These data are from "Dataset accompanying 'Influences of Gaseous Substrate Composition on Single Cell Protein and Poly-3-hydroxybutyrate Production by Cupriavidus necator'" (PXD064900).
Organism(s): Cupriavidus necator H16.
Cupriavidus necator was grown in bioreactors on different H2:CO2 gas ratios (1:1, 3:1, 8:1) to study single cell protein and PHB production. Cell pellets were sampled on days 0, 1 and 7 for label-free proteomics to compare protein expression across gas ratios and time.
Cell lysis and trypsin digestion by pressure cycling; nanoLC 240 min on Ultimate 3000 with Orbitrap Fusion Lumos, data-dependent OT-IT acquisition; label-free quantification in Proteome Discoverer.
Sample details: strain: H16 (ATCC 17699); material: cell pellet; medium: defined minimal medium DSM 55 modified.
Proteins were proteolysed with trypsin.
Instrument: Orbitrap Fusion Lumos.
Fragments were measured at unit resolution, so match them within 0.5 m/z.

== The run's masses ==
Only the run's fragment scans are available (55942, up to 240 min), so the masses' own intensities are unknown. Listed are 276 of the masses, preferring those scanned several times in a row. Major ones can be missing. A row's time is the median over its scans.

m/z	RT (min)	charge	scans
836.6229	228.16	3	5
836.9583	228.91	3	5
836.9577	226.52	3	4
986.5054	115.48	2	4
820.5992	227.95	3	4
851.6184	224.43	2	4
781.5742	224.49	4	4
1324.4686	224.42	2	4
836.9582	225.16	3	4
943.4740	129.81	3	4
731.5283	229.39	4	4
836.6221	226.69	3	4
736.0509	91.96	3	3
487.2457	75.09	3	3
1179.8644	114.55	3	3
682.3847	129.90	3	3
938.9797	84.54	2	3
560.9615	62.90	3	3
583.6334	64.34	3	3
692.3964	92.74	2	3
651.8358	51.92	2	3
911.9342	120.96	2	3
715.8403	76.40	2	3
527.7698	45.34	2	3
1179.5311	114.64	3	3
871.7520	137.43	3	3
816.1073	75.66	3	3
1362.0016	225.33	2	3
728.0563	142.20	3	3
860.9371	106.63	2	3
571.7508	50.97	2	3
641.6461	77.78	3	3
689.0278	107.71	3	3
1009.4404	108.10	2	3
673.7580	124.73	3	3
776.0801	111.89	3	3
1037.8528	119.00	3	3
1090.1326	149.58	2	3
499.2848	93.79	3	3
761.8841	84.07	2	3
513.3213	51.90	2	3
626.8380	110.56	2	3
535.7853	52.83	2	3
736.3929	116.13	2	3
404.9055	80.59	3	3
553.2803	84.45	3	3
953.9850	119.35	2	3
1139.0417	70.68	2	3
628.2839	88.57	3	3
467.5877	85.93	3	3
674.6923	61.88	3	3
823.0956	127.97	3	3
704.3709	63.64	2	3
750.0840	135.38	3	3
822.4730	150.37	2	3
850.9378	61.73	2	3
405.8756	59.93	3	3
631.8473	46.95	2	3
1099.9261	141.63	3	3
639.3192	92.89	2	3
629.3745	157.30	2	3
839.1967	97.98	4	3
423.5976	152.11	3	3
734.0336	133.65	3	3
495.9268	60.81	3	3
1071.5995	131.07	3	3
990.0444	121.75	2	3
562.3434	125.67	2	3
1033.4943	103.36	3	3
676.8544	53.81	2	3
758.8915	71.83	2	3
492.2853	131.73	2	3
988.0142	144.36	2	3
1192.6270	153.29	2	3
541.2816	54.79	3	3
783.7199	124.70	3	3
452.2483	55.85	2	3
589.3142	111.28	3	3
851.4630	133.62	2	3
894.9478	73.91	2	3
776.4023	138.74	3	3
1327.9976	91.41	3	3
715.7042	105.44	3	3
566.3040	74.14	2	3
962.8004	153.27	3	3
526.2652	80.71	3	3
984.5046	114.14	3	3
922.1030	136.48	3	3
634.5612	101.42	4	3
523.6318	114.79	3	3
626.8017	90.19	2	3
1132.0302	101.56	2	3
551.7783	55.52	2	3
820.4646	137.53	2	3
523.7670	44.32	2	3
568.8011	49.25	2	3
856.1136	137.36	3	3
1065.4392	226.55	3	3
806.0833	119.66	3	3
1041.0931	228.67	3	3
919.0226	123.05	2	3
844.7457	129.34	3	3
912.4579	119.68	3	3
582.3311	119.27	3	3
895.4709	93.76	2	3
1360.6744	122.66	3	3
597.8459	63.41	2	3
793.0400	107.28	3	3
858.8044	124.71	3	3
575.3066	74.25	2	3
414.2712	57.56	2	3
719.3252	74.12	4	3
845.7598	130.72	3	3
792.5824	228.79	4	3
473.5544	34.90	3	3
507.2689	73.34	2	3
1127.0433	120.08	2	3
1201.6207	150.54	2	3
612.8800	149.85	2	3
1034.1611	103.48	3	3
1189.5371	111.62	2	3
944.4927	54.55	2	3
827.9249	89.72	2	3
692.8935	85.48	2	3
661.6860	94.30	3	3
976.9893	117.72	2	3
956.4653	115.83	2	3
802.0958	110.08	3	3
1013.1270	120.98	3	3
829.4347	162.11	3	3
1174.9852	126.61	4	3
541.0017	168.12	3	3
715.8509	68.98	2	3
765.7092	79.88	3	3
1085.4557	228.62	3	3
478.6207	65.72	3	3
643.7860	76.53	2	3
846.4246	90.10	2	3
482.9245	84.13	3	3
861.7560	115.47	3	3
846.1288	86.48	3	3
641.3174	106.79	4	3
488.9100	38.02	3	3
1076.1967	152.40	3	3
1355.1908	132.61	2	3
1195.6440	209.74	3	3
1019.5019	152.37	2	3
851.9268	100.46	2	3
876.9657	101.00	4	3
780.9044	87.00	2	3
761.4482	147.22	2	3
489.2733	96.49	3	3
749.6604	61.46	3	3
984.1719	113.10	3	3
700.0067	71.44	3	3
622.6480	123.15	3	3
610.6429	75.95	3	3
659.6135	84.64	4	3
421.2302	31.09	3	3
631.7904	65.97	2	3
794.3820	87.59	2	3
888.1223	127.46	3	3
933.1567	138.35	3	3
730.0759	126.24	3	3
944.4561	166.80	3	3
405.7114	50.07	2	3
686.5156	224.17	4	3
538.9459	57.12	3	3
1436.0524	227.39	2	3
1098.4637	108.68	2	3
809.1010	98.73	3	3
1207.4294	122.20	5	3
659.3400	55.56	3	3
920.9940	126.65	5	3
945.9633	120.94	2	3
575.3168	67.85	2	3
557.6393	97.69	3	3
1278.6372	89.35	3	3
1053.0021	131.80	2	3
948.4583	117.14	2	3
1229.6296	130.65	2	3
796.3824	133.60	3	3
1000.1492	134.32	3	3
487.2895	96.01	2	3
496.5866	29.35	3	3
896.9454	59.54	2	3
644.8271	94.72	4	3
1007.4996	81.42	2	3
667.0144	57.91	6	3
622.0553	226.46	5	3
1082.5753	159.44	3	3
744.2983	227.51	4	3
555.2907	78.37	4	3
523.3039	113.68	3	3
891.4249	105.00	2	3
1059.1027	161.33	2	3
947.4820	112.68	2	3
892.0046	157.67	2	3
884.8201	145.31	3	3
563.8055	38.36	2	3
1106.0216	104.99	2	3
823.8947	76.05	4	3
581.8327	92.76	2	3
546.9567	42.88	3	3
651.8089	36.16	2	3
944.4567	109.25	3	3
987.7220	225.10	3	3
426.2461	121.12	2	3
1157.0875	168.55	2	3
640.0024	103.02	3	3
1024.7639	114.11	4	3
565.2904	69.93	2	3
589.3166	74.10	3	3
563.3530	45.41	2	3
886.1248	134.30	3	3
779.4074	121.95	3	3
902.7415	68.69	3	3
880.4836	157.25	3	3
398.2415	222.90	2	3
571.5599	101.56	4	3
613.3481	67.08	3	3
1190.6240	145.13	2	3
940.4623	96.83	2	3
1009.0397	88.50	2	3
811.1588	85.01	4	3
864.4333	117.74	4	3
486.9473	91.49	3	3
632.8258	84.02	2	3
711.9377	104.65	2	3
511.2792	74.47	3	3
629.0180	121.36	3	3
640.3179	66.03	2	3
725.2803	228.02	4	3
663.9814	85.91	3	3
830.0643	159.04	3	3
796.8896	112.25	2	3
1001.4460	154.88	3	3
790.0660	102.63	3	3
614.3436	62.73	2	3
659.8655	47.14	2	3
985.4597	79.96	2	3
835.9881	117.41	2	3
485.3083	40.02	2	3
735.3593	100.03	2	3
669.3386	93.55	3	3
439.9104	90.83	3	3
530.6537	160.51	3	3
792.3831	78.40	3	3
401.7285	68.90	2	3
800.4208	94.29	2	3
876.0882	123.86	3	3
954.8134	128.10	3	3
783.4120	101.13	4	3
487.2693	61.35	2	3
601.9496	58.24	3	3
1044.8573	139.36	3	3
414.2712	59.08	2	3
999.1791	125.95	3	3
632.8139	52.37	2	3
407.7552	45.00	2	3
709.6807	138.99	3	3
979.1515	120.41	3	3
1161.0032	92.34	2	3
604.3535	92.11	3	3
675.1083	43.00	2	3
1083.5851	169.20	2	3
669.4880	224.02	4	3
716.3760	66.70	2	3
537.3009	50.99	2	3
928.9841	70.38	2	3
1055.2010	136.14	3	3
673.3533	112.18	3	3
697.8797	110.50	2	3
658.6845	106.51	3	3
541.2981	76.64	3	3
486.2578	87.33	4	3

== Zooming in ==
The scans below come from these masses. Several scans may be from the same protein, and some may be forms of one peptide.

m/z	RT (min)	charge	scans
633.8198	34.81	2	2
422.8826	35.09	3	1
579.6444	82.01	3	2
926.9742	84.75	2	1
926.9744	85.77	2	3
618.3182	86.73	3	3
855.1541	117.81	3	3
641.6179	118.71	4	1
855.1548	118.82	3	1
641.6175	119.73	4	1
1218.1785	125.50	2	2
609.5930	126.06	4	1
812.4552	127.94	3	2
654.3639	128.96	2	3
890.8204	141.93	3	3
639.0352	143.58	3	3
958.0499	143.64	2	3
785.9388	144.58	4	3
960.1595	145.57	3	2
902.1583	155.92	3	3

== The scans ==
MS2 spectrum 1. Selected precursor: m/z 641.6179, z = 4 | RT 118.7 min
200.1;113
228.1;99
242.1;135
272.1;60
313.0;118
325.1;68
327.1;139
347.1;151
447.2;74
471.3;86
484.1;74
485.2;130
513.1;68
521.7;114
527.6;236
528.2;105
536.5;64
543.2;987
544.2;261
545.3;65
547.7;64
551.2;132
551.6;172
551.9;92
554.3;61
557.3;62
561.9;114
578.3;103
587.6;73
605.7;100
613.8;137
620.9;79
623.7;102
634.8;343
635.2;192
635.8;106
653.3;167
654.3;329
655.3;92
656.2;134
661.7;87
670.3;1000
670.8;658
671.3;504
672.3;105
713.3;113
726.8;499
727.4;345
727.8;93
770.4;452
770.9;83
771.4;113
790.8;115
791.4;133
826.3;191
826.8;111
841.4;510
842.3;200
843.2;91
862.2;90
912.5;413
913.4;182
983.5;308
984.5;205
Possible sequences:
  KALSAKDAQELLAIQAAAVQPVAEK (0.99)
Fragment annotation:
670.3  b13++
543.2  y5
841.4  y8
671.3  y6
726.8  b14++
770.4  y7
912.5  y9
634.8  b12++
654.3  y6-NH3
983.5  y10
544.2  y5 isotope
984.5  y10 isotope
842.3  y8 isotope
826.3  b16++ or y16++
347.1  y3
791.4  b15++
313.0  b3
521.7  b10++
200.1  b2
672.3  y6 isotope
578.3  b11++
655.3  y6-NH3 isotope
862.2  b17++
471.3  b5
447.2  b13+++
272.1  y5++

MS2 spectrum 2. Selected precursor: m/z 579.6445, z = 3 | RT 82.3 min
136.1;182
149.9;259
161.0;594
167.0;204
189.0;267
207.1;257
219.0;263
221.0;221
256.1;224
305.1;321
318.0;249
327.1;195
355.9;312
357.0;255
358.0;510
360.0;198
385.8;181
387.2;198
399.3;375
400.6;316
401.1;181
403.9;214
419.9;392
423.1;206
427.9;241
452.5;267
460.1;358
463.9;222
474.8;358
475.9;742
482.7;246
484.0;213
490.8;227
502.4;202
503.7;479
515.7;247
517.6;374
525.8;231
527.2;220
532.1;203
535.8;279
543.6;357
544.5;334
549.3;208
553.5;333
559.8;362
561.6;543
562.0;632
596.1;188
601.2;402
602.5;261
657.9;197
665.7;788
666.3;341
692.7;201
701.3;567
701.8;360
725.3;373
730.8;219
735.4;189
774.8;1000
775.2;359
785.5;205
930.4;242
Possible sequences:
  TSFAEGVDNAKKALSAK (0.45)
Fragment annotation:
774.8  y15++
665.7  y13++
161.0  a2
701.3  y14++
601.2  y12++
305.1  y3
189.0  b2
930.4  y9

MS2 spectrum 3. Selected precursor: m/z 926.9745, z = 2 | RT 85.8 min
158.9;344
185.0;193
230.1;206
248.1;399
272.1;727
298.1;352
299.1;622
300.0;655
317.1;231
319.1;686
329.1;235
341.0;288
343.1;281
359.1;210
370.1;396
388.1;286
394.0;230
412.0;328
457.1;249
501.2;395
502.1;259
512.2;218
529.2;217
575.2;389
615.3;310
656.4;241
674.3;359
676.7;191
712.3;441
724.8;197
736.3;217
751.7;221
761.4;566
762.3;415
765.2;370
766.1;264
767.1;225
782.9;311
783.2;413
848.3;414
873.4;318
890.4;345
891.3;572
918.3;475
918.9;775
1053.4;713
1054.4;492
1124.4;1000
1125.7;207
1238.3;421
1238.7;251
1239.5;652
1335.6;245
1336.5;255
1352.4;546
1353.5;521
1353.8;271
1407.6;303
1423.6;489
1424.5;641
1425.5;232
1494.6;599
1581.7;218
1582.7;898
Possible sequences:
  SAISAANNAYESVQKATK (0.99)
Fragment annotation:
1124.4  y10
918.9  prec-NH3++
272.1  b3
1053.4  y9
319.1  y3
1494.6  y14
761.4  y7
1352.4  y12
1353.5  y12 isotope
1054.4  y9 isotope
1423.6  y13
712.3  y13++ or b8-NH3
1238.3  y11
848.3  y16++
248.1  y2
501.2  b6
575.2  y5
674.3  y6
890.4  y8
158.9  b2
412.0  b5-H2O
615.3  b7
341.0  b4-H2O
1336.5  y12-NH3 isotope
1335.6  y12-NH3
656.4  y6-H2O
1581.7  y15
359.1  b4
230.1  y2-H2O
676.7  y12++

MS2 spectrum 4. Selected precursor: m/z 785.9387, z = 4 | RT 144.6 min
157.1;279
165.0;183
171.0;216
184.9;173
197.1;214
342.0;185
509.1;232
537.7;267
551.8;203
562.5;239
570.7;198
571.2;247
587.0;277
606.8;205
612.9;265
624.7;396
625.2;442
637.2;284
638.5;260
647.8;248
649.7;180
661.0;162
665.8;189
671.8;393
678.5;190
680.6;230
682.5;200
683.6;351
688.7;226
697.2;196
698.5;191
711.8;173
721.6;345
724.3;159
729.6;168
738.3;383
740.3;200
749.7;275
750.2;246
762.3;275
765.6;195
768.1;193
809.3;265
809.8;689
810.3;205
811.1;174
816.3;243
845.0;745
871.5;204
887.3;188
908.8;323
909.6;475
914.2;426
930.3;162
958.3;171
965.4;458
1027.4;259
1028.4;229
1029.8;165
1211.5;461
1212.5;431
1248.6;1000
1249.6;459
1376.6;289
Possible sequences:
  ALSAKDAQELLAIQAAAVQPVAEKTLAYTR (0.90)
Fragment annotation:
1248.6  y11
845.0  y16++
809.8  y15++
1211.5  b12
1249.6  y11 isotope
965.4  y18++
1212.5  b12 isotope
914.2  b9
624.7  y11++
738.3  y13++
908.8  y17++
1376.6  y12
157.1  a2 or y1-H2O
762.3  b15++
1027.4  b10
688.7  y12++
570.7  b11++
184.9  b2
724.3  y6

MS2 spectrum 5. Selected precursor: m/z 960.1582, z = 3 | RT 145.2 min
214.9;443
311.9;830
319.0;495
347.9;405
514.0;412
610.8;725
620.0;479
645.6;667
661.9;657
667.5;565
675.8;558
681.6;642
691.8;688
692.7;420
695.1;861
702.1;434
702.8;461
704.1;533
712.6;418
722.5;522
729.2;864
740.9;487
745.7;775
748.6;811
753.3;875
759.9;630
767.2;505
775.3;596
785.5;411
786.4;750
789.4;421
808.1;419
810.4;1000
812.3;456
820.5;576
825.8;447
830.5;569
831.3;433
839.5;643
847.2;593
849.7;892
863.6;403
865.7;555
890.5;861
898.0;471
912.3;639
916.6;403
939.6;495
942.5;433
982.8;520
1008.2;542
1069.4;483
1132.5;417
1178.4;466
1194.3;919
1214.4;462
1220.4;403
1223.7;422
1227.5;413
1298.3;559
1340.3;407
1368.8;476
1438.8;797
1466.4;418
Possible sequences: none found

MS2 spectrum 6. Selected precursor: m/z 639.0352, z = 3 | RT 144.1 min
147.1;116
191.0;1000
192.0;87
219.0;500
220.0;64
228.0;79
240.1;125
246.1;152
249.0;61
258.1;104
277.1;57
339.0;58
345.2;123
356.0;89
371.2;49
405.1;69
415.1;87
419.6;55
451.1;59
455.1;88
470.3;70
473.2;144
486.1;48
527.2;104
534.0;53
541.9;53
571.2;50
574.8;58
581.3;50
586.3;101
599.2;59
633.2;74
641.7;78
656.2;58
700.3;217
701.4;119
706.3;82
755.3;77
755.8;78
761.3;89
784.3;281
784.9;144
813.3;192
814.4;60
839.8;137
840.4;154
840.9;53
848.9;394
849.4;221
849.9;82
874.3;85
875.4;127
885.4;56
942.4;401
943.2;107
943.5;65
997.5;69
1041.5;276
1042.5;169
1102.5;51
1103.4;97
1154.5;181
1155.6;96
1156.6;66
Possible sequences:
  AFEGVEKLVELNLQVVK (0.99)
Fragment annotation:
191.0  a2
219.0  b2
942.4  y8
848.9  y15++
784.3  y14++
1041.5  y9
700.3  y6
813.3  y7
1154.5  y10
1042.5  y9 isotope
840.4  y15-NH3++ or y15-H2O++
246.1  y2
473.2  y4
345.2  y3
701.4  y6 isotope
147.1  y1
586.3  y5
1155.6  y10 isotope
761.3  b7
455.1  y4-H2O
874.3  b8
706.3  y12++
641.7  y11++
755.8  y13++
633.2  b6
405.1  b4
814.4  y7 isotope
656.2  b12-H2O++
885.4  b16++
1102.5  b10
486.1  b5-H2O

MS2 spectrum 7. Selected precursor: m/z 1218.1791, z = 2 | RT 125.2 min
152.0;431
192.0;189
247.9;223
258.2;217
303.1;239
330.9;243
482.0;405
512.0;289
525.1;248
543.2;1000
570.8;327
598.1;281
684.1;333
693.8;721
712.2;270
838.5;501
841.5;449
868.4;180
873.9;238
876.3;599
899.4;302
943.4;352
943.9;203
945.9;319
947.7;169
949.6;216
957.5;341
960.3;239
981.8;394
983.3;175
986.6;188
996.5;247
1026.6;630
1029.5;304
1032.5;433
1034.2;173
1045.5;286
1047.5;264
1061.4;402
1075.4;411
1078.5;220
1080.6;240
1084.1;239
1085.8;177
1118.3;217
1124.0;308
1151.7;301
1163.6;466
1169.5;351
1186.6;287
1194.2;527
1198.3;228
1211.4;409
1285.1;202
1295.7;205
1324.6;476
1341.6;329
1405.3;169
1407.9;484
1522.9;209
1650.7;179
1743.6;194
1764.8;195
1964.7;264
Against scan 1, this peptide measures about 128.10 Da lighter. Recurring here: that scan's y5, y8 and y10.
Possible sequences:
  ALSAKDAQELLAIQAAAVQPVAEK (0.99)
Fragment annotation:
543.2  y5
1324.6  b13
841.5  y8
1211.4  b12
1964.7  y19
1047.5  y20++
525.1  y5-H2O
1080.6  b22++
258.2  y2-H2O
1295.7  y13
1764.8  b18
1650.7  y16
983.3  y10

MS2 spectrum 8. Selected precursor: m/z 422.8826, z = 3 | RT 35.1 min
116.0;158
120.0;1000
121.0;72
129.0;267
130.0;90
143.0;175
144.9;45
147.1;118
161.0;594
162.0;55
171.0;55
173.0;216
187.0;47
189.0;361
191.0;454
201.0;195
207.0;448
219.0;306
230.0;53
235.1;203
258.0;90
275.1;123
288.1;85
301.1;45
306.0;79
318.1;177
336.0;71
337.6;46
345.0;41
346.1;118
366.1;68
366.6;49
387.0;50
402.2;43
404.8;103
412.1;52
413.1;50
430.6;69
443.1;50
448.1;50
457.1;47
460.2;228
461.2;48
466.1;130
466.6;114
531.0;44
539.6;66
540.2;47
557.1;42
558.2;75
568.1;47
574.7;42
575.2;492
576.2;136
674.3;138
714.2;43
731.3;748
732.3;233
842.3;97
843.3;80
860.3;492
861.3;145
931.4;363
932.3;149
Possible sequences:
  TSFAEGVDNAKK (0.99)
Fragment annotation:
120.0  immonium F
731.3  y7
161.0  a2
575.2  y5
860.3  y8
931.4  y9
189.0  b2
129.0  y1-H2O
732.3  y7 isotope
460.2  y4
318.1  b3-H2O
932.3  y9 isotope
861.3  y8 isotope
674.3  y6
576.2  y5 isotope
466.1  y9++
275.1  y2
346.1  y3
147.1  y1
258.0  y2-NH3
288.1  y5++ or b6-H2O++
558.2  y5-NH3
336.0  b3
430.6  y8++
366.1  y7++
539.6  y10++
171.0  b2-H2O
443.1  y4-NH3
457.1  y9-H2O++

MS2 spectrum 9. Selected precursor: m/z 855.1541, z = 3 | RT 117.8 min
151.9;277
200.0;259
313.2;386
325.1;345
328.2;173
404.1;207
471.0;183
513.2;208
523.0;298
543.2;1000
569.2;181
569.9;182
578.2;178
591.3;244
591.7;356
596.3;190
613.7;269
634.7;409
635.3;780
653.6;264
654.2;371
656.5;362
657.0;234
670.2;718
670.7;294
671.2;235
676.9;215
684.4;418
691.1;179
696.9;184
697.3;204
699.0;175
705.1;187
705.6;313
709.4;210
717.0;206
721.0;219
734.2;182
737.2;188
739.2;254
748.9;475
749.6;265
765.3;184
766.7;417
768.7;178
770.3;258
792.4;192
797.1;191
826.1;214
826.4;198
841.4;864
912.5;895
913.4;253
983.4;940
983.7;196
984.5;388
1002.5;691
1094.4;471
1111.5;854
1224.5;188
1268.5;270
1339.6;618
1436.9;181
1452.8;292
Same neutral mass as scan 1, in a different charge state. Shared peaks include that scan's b11++, b12++, b13++, y5, y7, y8, y9 and y10.
Possible sequences:
  KALSAKDAQELLAIQAAAVQPVAEK (0.99)
Fragment annotation:
543.2  y5
983.4  y10
912.5  y9
841.4  y8
1111.5  y11
635.3  b12++
670.2  b13++
1339.6  b13
313.2  b3
1452.8  b14
1268.5  b12
200.0  b2
770.3  y7
826.1  y16++
697.3  b7-NH3
1224.5  y12
705.1  y14++
578.2  b11++

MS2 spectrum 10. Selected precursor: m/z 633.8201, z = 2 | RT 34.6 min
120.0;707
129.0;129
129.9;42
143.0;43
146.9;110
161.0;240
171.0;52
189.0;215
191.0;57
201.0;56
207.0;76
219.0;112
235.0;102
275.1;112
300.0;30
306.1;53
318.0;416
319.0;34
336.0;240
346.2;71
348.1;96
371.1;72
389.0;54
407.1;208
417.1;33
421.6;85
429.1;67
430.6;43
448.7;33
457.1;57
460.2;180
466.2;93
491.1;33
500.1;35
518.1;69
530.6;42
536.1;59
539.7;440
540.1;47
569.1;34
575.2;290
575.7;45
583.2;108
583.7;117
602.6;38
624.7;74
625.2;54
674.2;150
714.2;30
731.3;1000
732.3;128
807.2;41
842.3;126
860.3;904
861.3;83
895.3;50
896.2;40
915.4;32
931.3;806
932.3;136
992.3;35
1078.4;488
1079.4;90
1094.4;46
Same neutral mass as scan 8, at another charge. The peaks in common include that scan's y4, y5, y7, y8, y8++, y9, y9++ and y10++.
Possible sequences:
  TSFAEGVDNAKK (0.99)
Fragment annotation:
731.3  y7
860.3  y8
931.3  y9
120.0  immonium F
1078.4  y10
539.7  y10++
318.0  b3-H2O
575.2  y5
336.0  b3
161.0  a2
189.0  b2
407.1  b4
460.2  y4
674.2  y6 or b7-H2O
932.3  y9 isotope
129.0  y1-H2O
732.3  y7 isotope
842.3  y8-H2O
583.7  y11++
275.1  y2
146.9  y1
466.2  y9++
1079.4  y10 isotope
421.6  y8-H2O++
861.3  y8 isotope
624.7  prec-H2O++
346.2  y3
518.1  b5-H2O
536.1  b5
389.0  b4-H2O
171.0  b2-H2O
430.6  y8++
807.2  b8
992.3  b10
714.2  y7-NH3

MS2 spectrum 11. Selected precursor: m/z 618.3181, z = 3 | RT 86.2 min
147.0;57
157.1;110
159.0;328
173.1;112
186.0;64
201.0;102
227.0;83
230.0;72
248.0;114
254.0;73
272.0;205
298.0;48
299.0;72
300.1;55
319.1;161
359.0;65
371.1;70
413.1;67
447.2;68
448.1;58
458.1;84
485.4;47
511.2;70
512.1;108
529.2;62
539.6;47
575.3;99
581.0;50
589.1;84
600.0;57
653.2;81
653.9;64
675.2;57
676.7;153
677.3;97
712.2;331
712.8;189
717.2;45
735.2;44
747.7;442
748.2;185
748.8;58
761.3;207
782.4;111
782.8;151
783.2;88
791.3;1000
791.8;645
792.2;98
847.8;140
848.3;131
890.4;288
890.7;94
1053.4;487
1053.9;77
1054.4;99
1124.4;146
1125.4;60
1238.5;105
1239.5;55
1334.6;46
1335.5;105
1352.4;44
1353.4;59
Same neutral mass as scan 3, in a different charge state and at about the same time. The peaks in common include that scan's y7, y8, y9, y10, y11, y12, y12++ and y16++.
Possible sequences:
  SAISAANNAYESVQKATK (0.99)
Fragment annotation:
791.3  y15++
1053.4  y9
747.7  y14++
712.2  y13++
159.0  b2
890.4  y8
761.3  y7
272.0  b3
319.1  y3
676.7  y12++
1124.4  y10
847.8  y16++
248.0  y2
782.4  y15-H2O++
1238.5  y11
1335.5  y12-NH3
575.3  y5
254.0  b3-H2O
230.0  y2-H2O
447.2  y4
359.0  b4
1125.4  y10 isotope
147.0  y1
1239.5  y11 isotope
1334.6  y12-H2O
1352.4  y12

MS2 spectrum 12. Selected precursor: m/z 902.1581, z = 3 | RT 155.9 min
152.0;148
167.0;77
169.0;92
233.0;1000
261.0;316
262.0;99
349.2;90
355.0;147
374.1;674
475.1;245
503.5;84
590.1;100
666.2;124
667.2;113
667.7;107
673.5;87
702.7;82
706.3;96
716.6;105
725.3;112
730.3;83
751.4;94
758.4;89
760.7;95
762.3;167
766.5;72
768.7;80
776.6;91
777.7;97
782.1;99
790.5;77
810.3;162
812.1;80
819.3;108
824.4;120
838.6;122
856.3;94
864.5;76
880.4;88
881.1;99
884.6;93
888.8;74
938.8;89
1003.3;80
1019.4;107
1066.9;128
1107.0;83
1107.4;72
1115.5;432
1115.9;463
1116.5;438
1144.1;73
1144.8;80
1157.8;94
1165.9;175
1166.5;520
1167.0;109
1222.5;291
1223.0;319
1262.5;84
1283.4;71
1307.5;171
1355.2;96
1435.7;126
Possible sequences:
  M[Oxidation]ILTPEQVAAAQKANLETLFGLTTK (0.99)
Fragment annotation:
233.0  a2
374.1  b3
1166.5  y22++
1115.9  y21++
1223.0  y23++
261.0  b2
475.1  b4
1307.5  y12
762.3  y7-NH3
1066.9  y20++
1435.7  y13
666.2  y6
777.7  y22+++
349.2  y3
938.8  y18++
880.4  y8
888.8  y17++
1107.4  y21-NH3++

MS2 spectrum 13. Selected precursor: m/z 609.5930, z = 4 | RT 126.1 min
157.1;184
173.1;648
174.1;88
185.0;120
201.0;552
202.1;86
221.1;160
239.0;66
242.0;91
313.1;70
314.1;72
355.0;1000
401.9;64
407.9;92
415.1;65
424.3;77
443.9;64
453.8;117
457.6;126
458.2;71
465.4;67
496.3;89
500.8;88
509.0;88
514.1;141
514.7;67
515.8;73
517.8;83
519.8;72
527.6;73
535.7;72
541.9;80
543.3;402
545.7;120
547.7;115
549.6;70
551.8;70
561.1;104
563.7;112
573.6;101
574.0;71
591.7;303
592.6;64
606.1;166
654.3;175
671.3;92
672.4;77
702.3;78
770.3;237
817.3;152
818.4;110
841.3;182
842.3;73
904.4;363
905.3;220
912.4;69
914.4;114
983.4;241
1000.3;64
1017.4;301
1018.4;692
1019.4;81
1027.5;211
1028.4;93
Same neutral mass as scan 7, in a different charge state. Recurring here: scan 7's y5, y8 and y10.
Possible sequences:
  ALSAKDAQELLAIQAAAVQPVAEK (0.90)
Fragment annotation:
543.3  y5
983.4  y10
770.3  y7
1027.5  b10
157.1  a2
841.3  y8
606.1  b12++
514.1  b10++
457.6  b9++
185.0  b2
914.4  b9
1028.4  b10 isotope
671.3  y6
842.3  y8 isotope
912.4  y9

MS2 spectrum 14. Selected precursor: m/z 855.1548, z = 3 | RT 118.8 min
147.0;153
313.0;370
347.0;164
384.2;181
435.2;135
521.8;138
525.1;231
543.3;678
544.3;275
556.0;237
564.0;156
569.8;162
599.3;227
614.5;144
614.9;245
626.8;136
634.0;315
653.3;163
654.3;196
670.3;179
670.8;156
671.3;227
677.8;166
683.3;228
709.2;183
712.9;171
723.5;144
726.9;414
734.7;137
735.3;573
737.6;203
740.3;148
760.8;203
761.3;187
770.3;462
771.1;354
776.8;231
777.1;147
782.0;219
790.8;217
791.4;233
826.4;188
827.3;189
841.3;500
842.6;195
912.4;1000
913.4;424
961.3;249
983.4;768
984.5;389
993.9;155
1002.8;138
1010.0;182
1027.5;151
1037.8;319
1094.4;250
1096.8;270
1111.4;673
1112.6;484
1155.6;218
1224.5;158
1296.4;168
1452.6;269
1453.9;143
The same neutral mass as scan 1, at another charge and at about the same time. Shared peaks include scan 1's b15++, y3, y5, y6, y7, y8, y9 and y10.
Possible sequences:
  KALSAKDAQELLAIQAAAVQPVAEK (0.99)
Fragment annotation:
912.4  y9
983.4  y10
543.3  y5
1111.4  y11
841.3  y8
1112.6  y11 isotope
770.3  y7
726.9  b14++
984.5  y10 isotope
313.0  b3
544.3  y5 isotope
1452.6  b14
1094.4  y11-NH3
791.4  b15++
525.1  y5-H2O
599.3  b6
671.3  y6
782.0  b15-H2O++
1155.6  b11
654.3  y6-NH3
826.4  b16++ or y16++
761.3  y15++
670.3  b13++
347.0  y3
653.3  y6-H2O
1224.5  y12
147.0  y1

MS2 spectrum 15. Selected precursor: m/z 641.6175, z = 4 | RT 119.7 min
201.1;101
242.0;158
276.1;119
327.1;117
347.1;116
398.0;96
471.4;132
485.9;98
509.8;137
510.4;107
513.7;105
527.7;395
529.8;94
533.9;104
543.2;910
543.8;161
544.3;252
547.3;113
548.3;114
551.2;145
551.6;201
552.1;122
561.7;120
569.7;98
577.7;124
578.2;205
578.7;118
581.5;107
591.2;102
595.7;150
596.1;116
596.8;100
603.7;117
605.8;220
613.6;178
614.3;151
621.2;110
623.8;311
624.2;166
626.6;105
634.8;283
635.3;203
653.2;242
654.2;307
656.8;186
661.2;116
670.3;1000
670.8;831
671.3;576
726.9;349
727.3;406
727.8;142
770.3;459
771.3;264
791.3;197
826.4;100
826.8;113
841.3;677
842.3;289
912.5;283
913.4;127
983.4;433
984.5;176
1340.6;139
The same neutral mass as scan 9, at another charge, but 2 min later. Shared peaks include scan 9's b11++, b12++, b13++, y5, y7, y8, y9 and y10.
Possible sequences:
  KALSAKDAQELLAIQAAAVQPVAEK (0.99)
Fragment annotation:
670.3  b13++
543.2  y5
841.3  y8
671.3  y6
770.3  y7
983.4  y10
727.3  b14++
527.7  b15+++
654.2  y6-NH3
842.3  y8 isotope
634.8  b12++
912.5  y9
771.3  y7 isotope
578.2  b11++
984.5  y10 isotope
276.1  y2
661.2  b13-H2O++
347.1  y3
826.4  b16++ or y16++

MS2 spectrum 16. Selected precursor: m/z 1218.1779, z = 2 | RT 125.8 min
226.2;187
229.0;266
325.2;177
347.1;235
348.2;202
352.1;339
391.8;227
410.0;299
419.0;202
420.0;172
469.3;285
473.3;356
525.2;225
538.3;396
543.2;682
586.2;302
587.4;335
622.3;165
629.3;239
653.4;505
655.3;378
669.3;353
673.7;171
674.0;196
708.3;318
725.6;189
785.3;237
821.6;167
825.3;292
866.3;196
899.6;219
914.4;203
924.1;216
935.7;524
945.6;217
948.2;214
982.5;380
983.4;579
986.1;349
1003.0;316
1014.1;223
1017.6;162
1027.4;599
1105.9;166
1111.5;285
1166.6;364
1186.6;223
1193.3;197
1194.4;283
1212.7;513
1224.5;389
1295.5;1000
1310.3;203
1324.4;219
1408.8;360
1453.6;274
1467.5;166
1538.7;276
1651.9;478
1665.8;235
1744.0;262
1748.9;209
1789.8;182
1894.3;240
Same neutral mass as scan 13, at another charge and at about the same time. The peaks in common include scan 13's b9, b10, y5 and y10.
Possible sequences:
  ALSAKDAQELLAIQAAAVQPVAEK (0.90)
Fragment annotation:
1295.5  y13
543.2  y5
1027.4  b10
983.4  y10
1224.5  y12
1408.8  y14
586.2  b6
1111.5  y11
629.3  a7
785.3  b8
1665.8  b17
347.1  y3
525.2  y5-H2O
914.4  b9
325.2  b4-H2O

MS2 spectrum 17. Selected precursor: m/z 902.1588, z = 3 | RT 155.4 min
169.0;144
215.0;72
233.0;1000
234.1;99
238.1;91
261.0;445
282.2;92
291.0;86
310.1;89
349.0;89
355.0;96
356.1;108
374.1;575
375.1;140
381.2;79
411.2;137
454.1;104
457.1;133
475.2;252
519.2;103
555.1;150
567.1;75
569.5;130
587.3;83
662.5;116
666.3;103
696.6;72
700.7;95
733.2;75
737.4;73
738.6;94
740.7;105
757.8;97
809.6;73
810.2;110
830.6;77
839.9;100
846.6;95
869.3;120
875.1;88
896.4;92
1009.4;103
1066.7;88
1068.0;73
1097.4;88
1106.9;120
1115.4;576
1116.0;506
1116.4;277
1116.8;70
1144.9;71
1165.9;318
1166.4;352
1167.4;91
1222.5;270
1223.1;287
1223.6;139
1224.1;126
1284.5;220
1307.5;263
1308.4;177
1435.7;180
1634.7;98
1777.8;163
The same precursor as scan 12. Recurring here: scan 12's b3, b4, y3, y6, y12, y13, y22++ and y23++.
Possible sequences:
  M[Oxidation]ILTPEQVAAAQKANLETLFGLTTK (0.90)
Fragment annotation:
233.0  a2
1115.4  y21++
374.1  b3
261.0  b2
1166.4  y22++
1223.1  y23++
1307.5  y12
475.2  b4
1435.7  y13
1308.4  y12 isotope
375.1  b3 isotope
457.1  b4-H2O
569.5  y16+++
356.1  b3-H2O
519.2  y5
1009.4  y9
666.3  y6
839.9  b16-NH3++ or b16-H2O++
1634.7  y15
896.4  prec-H2O+++
238.1  b4++
349.0  y3
381.2  y7-H2O++

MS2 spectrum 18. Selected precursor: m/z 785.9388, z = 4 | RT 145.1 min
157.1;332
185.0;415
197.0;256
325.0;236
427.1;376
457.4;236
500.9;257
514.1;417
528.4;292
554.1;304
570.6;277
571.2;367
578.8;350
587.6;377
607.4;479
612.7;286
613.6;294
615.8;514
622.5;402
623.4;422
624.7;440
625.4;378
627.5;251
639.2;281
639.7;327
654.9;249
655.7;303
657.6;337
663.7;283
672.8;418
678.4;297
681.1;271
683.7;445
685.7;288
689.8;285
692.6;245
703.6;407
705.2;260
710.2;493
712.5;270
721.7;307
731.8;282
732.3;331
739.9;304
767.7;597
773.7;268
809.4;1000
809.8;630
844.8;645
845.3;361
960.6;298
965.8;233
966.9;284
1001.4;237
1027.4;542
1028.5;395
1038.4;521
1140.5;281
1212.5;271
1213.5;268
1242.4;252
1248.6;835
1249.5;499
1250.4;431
Same precursor as scan 4. Recurring here: that scan's b2, b10, b11++, y11, y15++, y16++ and y18++.
Possible sequences:
  ALSAKDAQELLAIQAAAVQPVAEKTLAYTR (0.90)
Fragment annotation:
809.4  y15++
1248.6  y11
844.8  y16++
1027.4  b10
1249.5  y11 isotope
623.4  y5
185.0  b2
1028.5  b10 isotope
157.1  a2 or y1-H2O
1140.5  b11
639.2  b7-H2O
570.6  b11++
1242.4  y23++
1001.4  y19++
325.0  b4-H2O
965.8  y18++

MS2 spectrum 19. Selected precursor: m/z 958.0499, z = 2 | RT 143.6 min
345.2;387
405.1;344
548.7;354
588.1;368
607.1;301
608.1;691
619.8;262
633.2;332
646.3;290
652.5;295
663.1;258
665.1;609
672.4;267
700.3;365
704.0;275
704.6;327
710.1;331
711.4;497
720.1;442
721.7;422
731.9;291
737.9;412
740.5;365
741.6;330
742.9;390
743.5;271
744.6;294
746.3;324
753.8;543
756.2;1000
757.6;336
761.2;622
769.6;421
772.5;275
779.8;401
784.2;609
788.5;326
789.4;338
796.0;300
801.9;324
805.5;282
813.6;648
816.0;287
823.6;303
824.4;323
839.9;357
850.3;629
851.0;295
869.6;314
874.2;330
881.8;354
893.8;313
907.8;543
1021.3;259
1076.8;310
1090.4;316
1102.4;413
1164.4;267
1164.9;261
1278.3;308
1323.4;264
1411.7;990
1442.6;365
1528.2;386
Same neutral mass as scan 6, in a different charge state and at about the same time. Recurring here: that scan's b4, b6, b7, b10, y3 and y6.
Possible sequences:
  AFEGVEKLVELNLQVVK (0.99)
Fragment annotation:
1411.7  y12
761.2  b7
1102.4  b10
345.2  y3
1442.6  b13
700.3  y6
405.1  b4
633.2  b6

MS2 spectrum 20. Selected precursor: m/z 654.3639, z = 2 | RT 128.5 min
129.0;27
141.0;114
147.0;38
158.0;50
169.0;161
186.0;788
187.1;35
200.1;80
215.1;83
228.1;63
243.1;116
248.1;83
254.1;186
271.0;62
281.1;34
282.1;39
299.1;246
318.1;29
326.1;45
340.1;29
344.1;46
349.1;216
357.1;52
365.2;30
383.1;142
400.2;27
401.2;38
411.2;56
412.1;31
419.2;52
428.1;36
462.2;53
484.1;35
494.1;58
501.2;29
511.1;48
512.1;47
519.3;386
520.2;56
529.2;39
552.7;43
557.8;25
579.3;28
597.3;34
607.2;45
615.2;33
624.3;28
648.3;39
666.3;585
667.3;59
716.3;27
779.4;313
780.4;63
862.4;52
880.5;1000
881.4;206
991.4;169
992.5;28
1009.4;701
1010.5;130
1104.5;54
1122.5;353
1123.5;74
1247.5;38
Relative to scan 12, this peptide measures about 1396.74 Da lighter. Shared peaks include that scan's y3, y6 and y8.
Possible sequences:
  ANLETLFGLTTK (0.99)
Fragment annotation:
880.5  y8
186.0  b2
1009.4  y9
666.3  y6
519.3  y5
1122.5  y10
779.4  y7
299.1  b3
349.1  y3
881.4  y8 isotope
991.4  y9-H2O
169.0  b2-NH3
1010.5  y9 isotope
248.1  y2
1123.5  y10 isotope
780.4  y7 isotope
271.0  a3
667.3  y6 isotope
411.2  b4-NH3
520.2  y5 isotope
462.2  y4
862.4  y8-H2O
158.0  a2
511.1  b5-H2O
282.1  b3-NH3
648.3  y6-H2O
529.2  b5
147.0  y1
428.1  b4
281.1  b3-H2O
624.3  b6-H2O
400.2  a4
129.0  y1-H2O

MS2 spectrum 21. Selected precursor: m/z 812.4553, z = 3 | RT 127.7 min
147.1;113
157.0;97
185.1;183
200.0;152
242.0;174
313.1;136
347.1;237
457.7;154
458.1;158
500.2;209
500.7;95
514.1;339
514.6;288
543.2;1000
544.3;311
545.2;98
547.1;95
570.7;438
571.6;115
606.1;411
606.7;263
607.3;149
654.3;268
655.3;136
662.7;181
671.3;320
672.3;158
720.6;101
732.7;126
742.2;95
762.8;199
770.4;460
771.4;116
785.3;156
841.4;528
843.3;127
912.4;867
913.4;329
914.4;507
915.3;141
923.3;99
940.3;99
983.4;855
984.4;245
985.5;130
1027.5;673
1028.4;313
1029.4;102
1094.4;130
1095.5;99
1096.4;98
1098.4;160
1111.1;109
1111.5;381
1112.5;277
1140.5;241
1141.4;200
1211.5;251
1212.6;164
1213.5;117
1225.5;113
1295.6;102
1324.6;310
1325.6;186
Same neutral mass as scan 7, in a different charge state, but 2 min later. Shared peaks include that scan's b12, b13, y5, y8, y10 and y13.
Possible sequences:
  ALSAKDAQELLAIQAAAVQPVAEK (0.99)
Fragment annotation:
543.2  y5
912.4  y9
983.4  y10
1027.5  b10
841.4  y8
914.4  b9
770.4  y7
570.7  b11++
606.1  b12++
1111.5  y11
514.1  b10++
913.4  y9 isotope
671.3  y6
1028.4  b10 isotope
544.3  y5 isotope
1324.6  b13
1112.5  y11 isotope
1211.5  b12
984.4  y10 isotope
1140.5  b11
347.1  y3
1141.4  b11 isotope
762.8  b15++
1325.6  b13 isotope
185.1  b2
662.7  b13++
1212.6  b12 isotope
672.3  y6 isotope
458.1  b9++
785.3  b8
915.3  b9 isotope
771.4  y7 isotope
147.1  y1
1295.6  y13
157.0  a2

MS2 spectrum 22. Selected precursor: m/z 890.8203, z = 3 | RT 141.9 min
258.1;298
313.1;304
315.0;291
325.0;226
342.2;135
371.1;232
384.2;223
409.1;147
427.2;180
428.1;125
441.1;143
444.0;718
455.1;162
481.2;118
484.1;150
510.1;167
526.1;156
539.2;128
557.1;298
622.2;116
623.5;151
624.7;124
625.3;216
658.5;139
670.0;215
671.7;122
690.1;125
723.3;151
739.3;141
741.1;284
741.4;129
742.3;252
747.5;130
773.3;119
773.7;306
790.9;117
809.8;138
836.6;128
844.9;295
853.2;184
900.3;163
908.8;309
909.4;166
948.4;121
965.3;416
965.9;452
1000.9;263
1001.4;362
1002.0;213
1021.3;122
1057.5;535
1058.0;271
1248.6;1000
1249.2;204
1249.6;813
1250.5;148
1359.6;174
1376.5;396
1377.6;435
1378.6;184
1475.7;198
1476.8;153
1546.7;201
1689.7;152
Against scan 4, this peptide measures about 470.29 Da lighter. The peaks in common include that scan's y11, y12, y16++ and y17++. Shifted by that mass: scan 4's b9 to 444.0 (b4 here), b10 to 557.1 (b5 here).
Possible sequences:
  DAQELLAIQAAAVQPVAEKTLAYTR (0.99)
Fragment annotation:
1248.6  y11
444.0  b4
1057.5  y20++
965.9  y18++
1376.5  y12
1001.4  y19++
908.8  y17++
773.7  y14++
557.1  b5
258.1  y2-H2O
844.9  y16++
315.0  b3
371.1  b7++
1546.7  y14
1475.7  y13
1359.6  y12-NH3
510.1  y4
1476.8  y13 isotope
1689.7  b17
723.3  b7-H2O
809.8  b16++ or y15++

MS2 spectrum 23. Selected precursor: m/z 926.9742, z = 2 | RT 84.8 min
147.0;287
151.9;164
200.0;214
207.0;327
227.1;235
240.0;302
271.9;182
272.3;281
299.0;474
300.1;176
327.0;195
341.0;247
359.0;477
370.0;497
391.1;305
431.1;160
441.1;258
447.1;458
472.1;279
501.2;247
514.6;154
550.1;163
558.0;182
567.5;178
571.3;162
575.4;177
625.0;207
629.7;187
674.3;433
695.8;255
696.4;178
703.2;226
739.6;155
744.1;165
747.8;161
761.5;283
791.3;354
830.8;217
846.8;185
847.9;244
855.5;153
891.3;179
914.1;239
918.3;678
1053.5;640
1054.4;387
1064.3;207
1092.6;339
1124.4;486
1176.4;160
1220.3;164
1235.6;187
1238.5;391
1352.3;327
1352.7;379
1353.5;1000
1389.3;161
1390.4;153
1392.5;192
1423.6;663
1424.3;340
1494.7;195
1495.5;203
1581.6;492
Same precursor as scan 3. Shared peaks include that scan's y9, y10, y11, y12, y13, y14, y15 and y16++.
Possible sequences:
  SAISAANNAYESVQKATK (0.99)
Fragment annotation:
918.3  prec-H2O++
1423.6  y13
1053.5  y9
1581.6  y15
1124.4  y10
359.0  b4
447.1  y4
674.3  y6
1238.5  y11
1054.4  y9 isotope
1352.7  y12
791.3  y15++
1092.6  b11
147.0  y1
761.5  y7
272.3  b3
341.0  b4-H2O
501.2  b6
847.9  y16++
1495.5  y14 isotope
1494.7  y14
575.4  y5
747.8  y14++

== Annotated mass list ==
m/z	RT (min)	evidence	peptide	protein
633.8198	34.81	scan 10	TSFAEGVDNAKK	phaP1
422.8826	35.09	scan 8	TSFAEGVDNAKK	phaP1
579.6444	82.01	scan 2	TSFAEGVDNAKKALSAK (only a guess)	phaP1, if the peptide is right
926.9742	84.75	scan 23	SAISAANNAYESVQKATK	phaP1
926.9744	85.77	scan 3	SAISAANNAYESVQKATK	phaP1
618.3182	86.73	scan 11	SAISAANNAYESVQKATK	phaP1
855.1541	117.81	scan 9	KALSAKDAQELLAIQAAAVQPVAEK	phaP1
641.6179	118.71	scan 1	KALSAKDAQELLAIQAAAVQPVAEK	phaP1
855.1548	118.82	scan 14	KALSAKDAQELLAIQAAAVQPVAEK	phaP1
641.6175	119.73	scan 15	KALSAKDAQELLAIQAAAVQPVAEK	phaP1
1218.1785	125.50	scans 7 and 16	ALSAKDAQELLAIQAAAVQPVAEK	phaP1
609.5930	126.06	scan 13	ALSAKDAQELLAIQAAAVQPVAEK	phaP1
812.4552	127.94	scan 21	ALSAKDAQELLAIQAAAVQPVAEK	phaP1
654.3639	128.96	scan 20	ANLETLFGLTTK	phaP1
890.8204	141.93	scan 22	DAQELLAIQAAAVQPVAEKTLAYTR	phaP1
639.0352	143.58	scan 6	AFEGVEKLVELNLQVVK	phaP1
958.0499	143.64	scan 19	AFEGVEKLVELNLQVVK	phaP1
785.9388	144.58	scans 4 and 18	ALSAKDAQELLAIQAAAVQPVAEKTLAYTR	phaP1
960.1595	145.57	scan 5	not assigned	-
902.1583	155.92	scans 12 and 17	M[Oxidation]ILTPEQVAAAQKANLETLFGLTTK	phaP1

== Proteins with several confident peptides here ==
- Scans 1, 3, 4, 6, 7, 8, 9, 10, 11, 12, 13, 14, 15, 16, 17, 18, 19, 20, 21, 22 and 23: 9 peptides of Phasin (phaP1, Q0KBV4). These scans cover residues 1-84 and 136-153 of its 192 residues. Scan 2 may belong here too.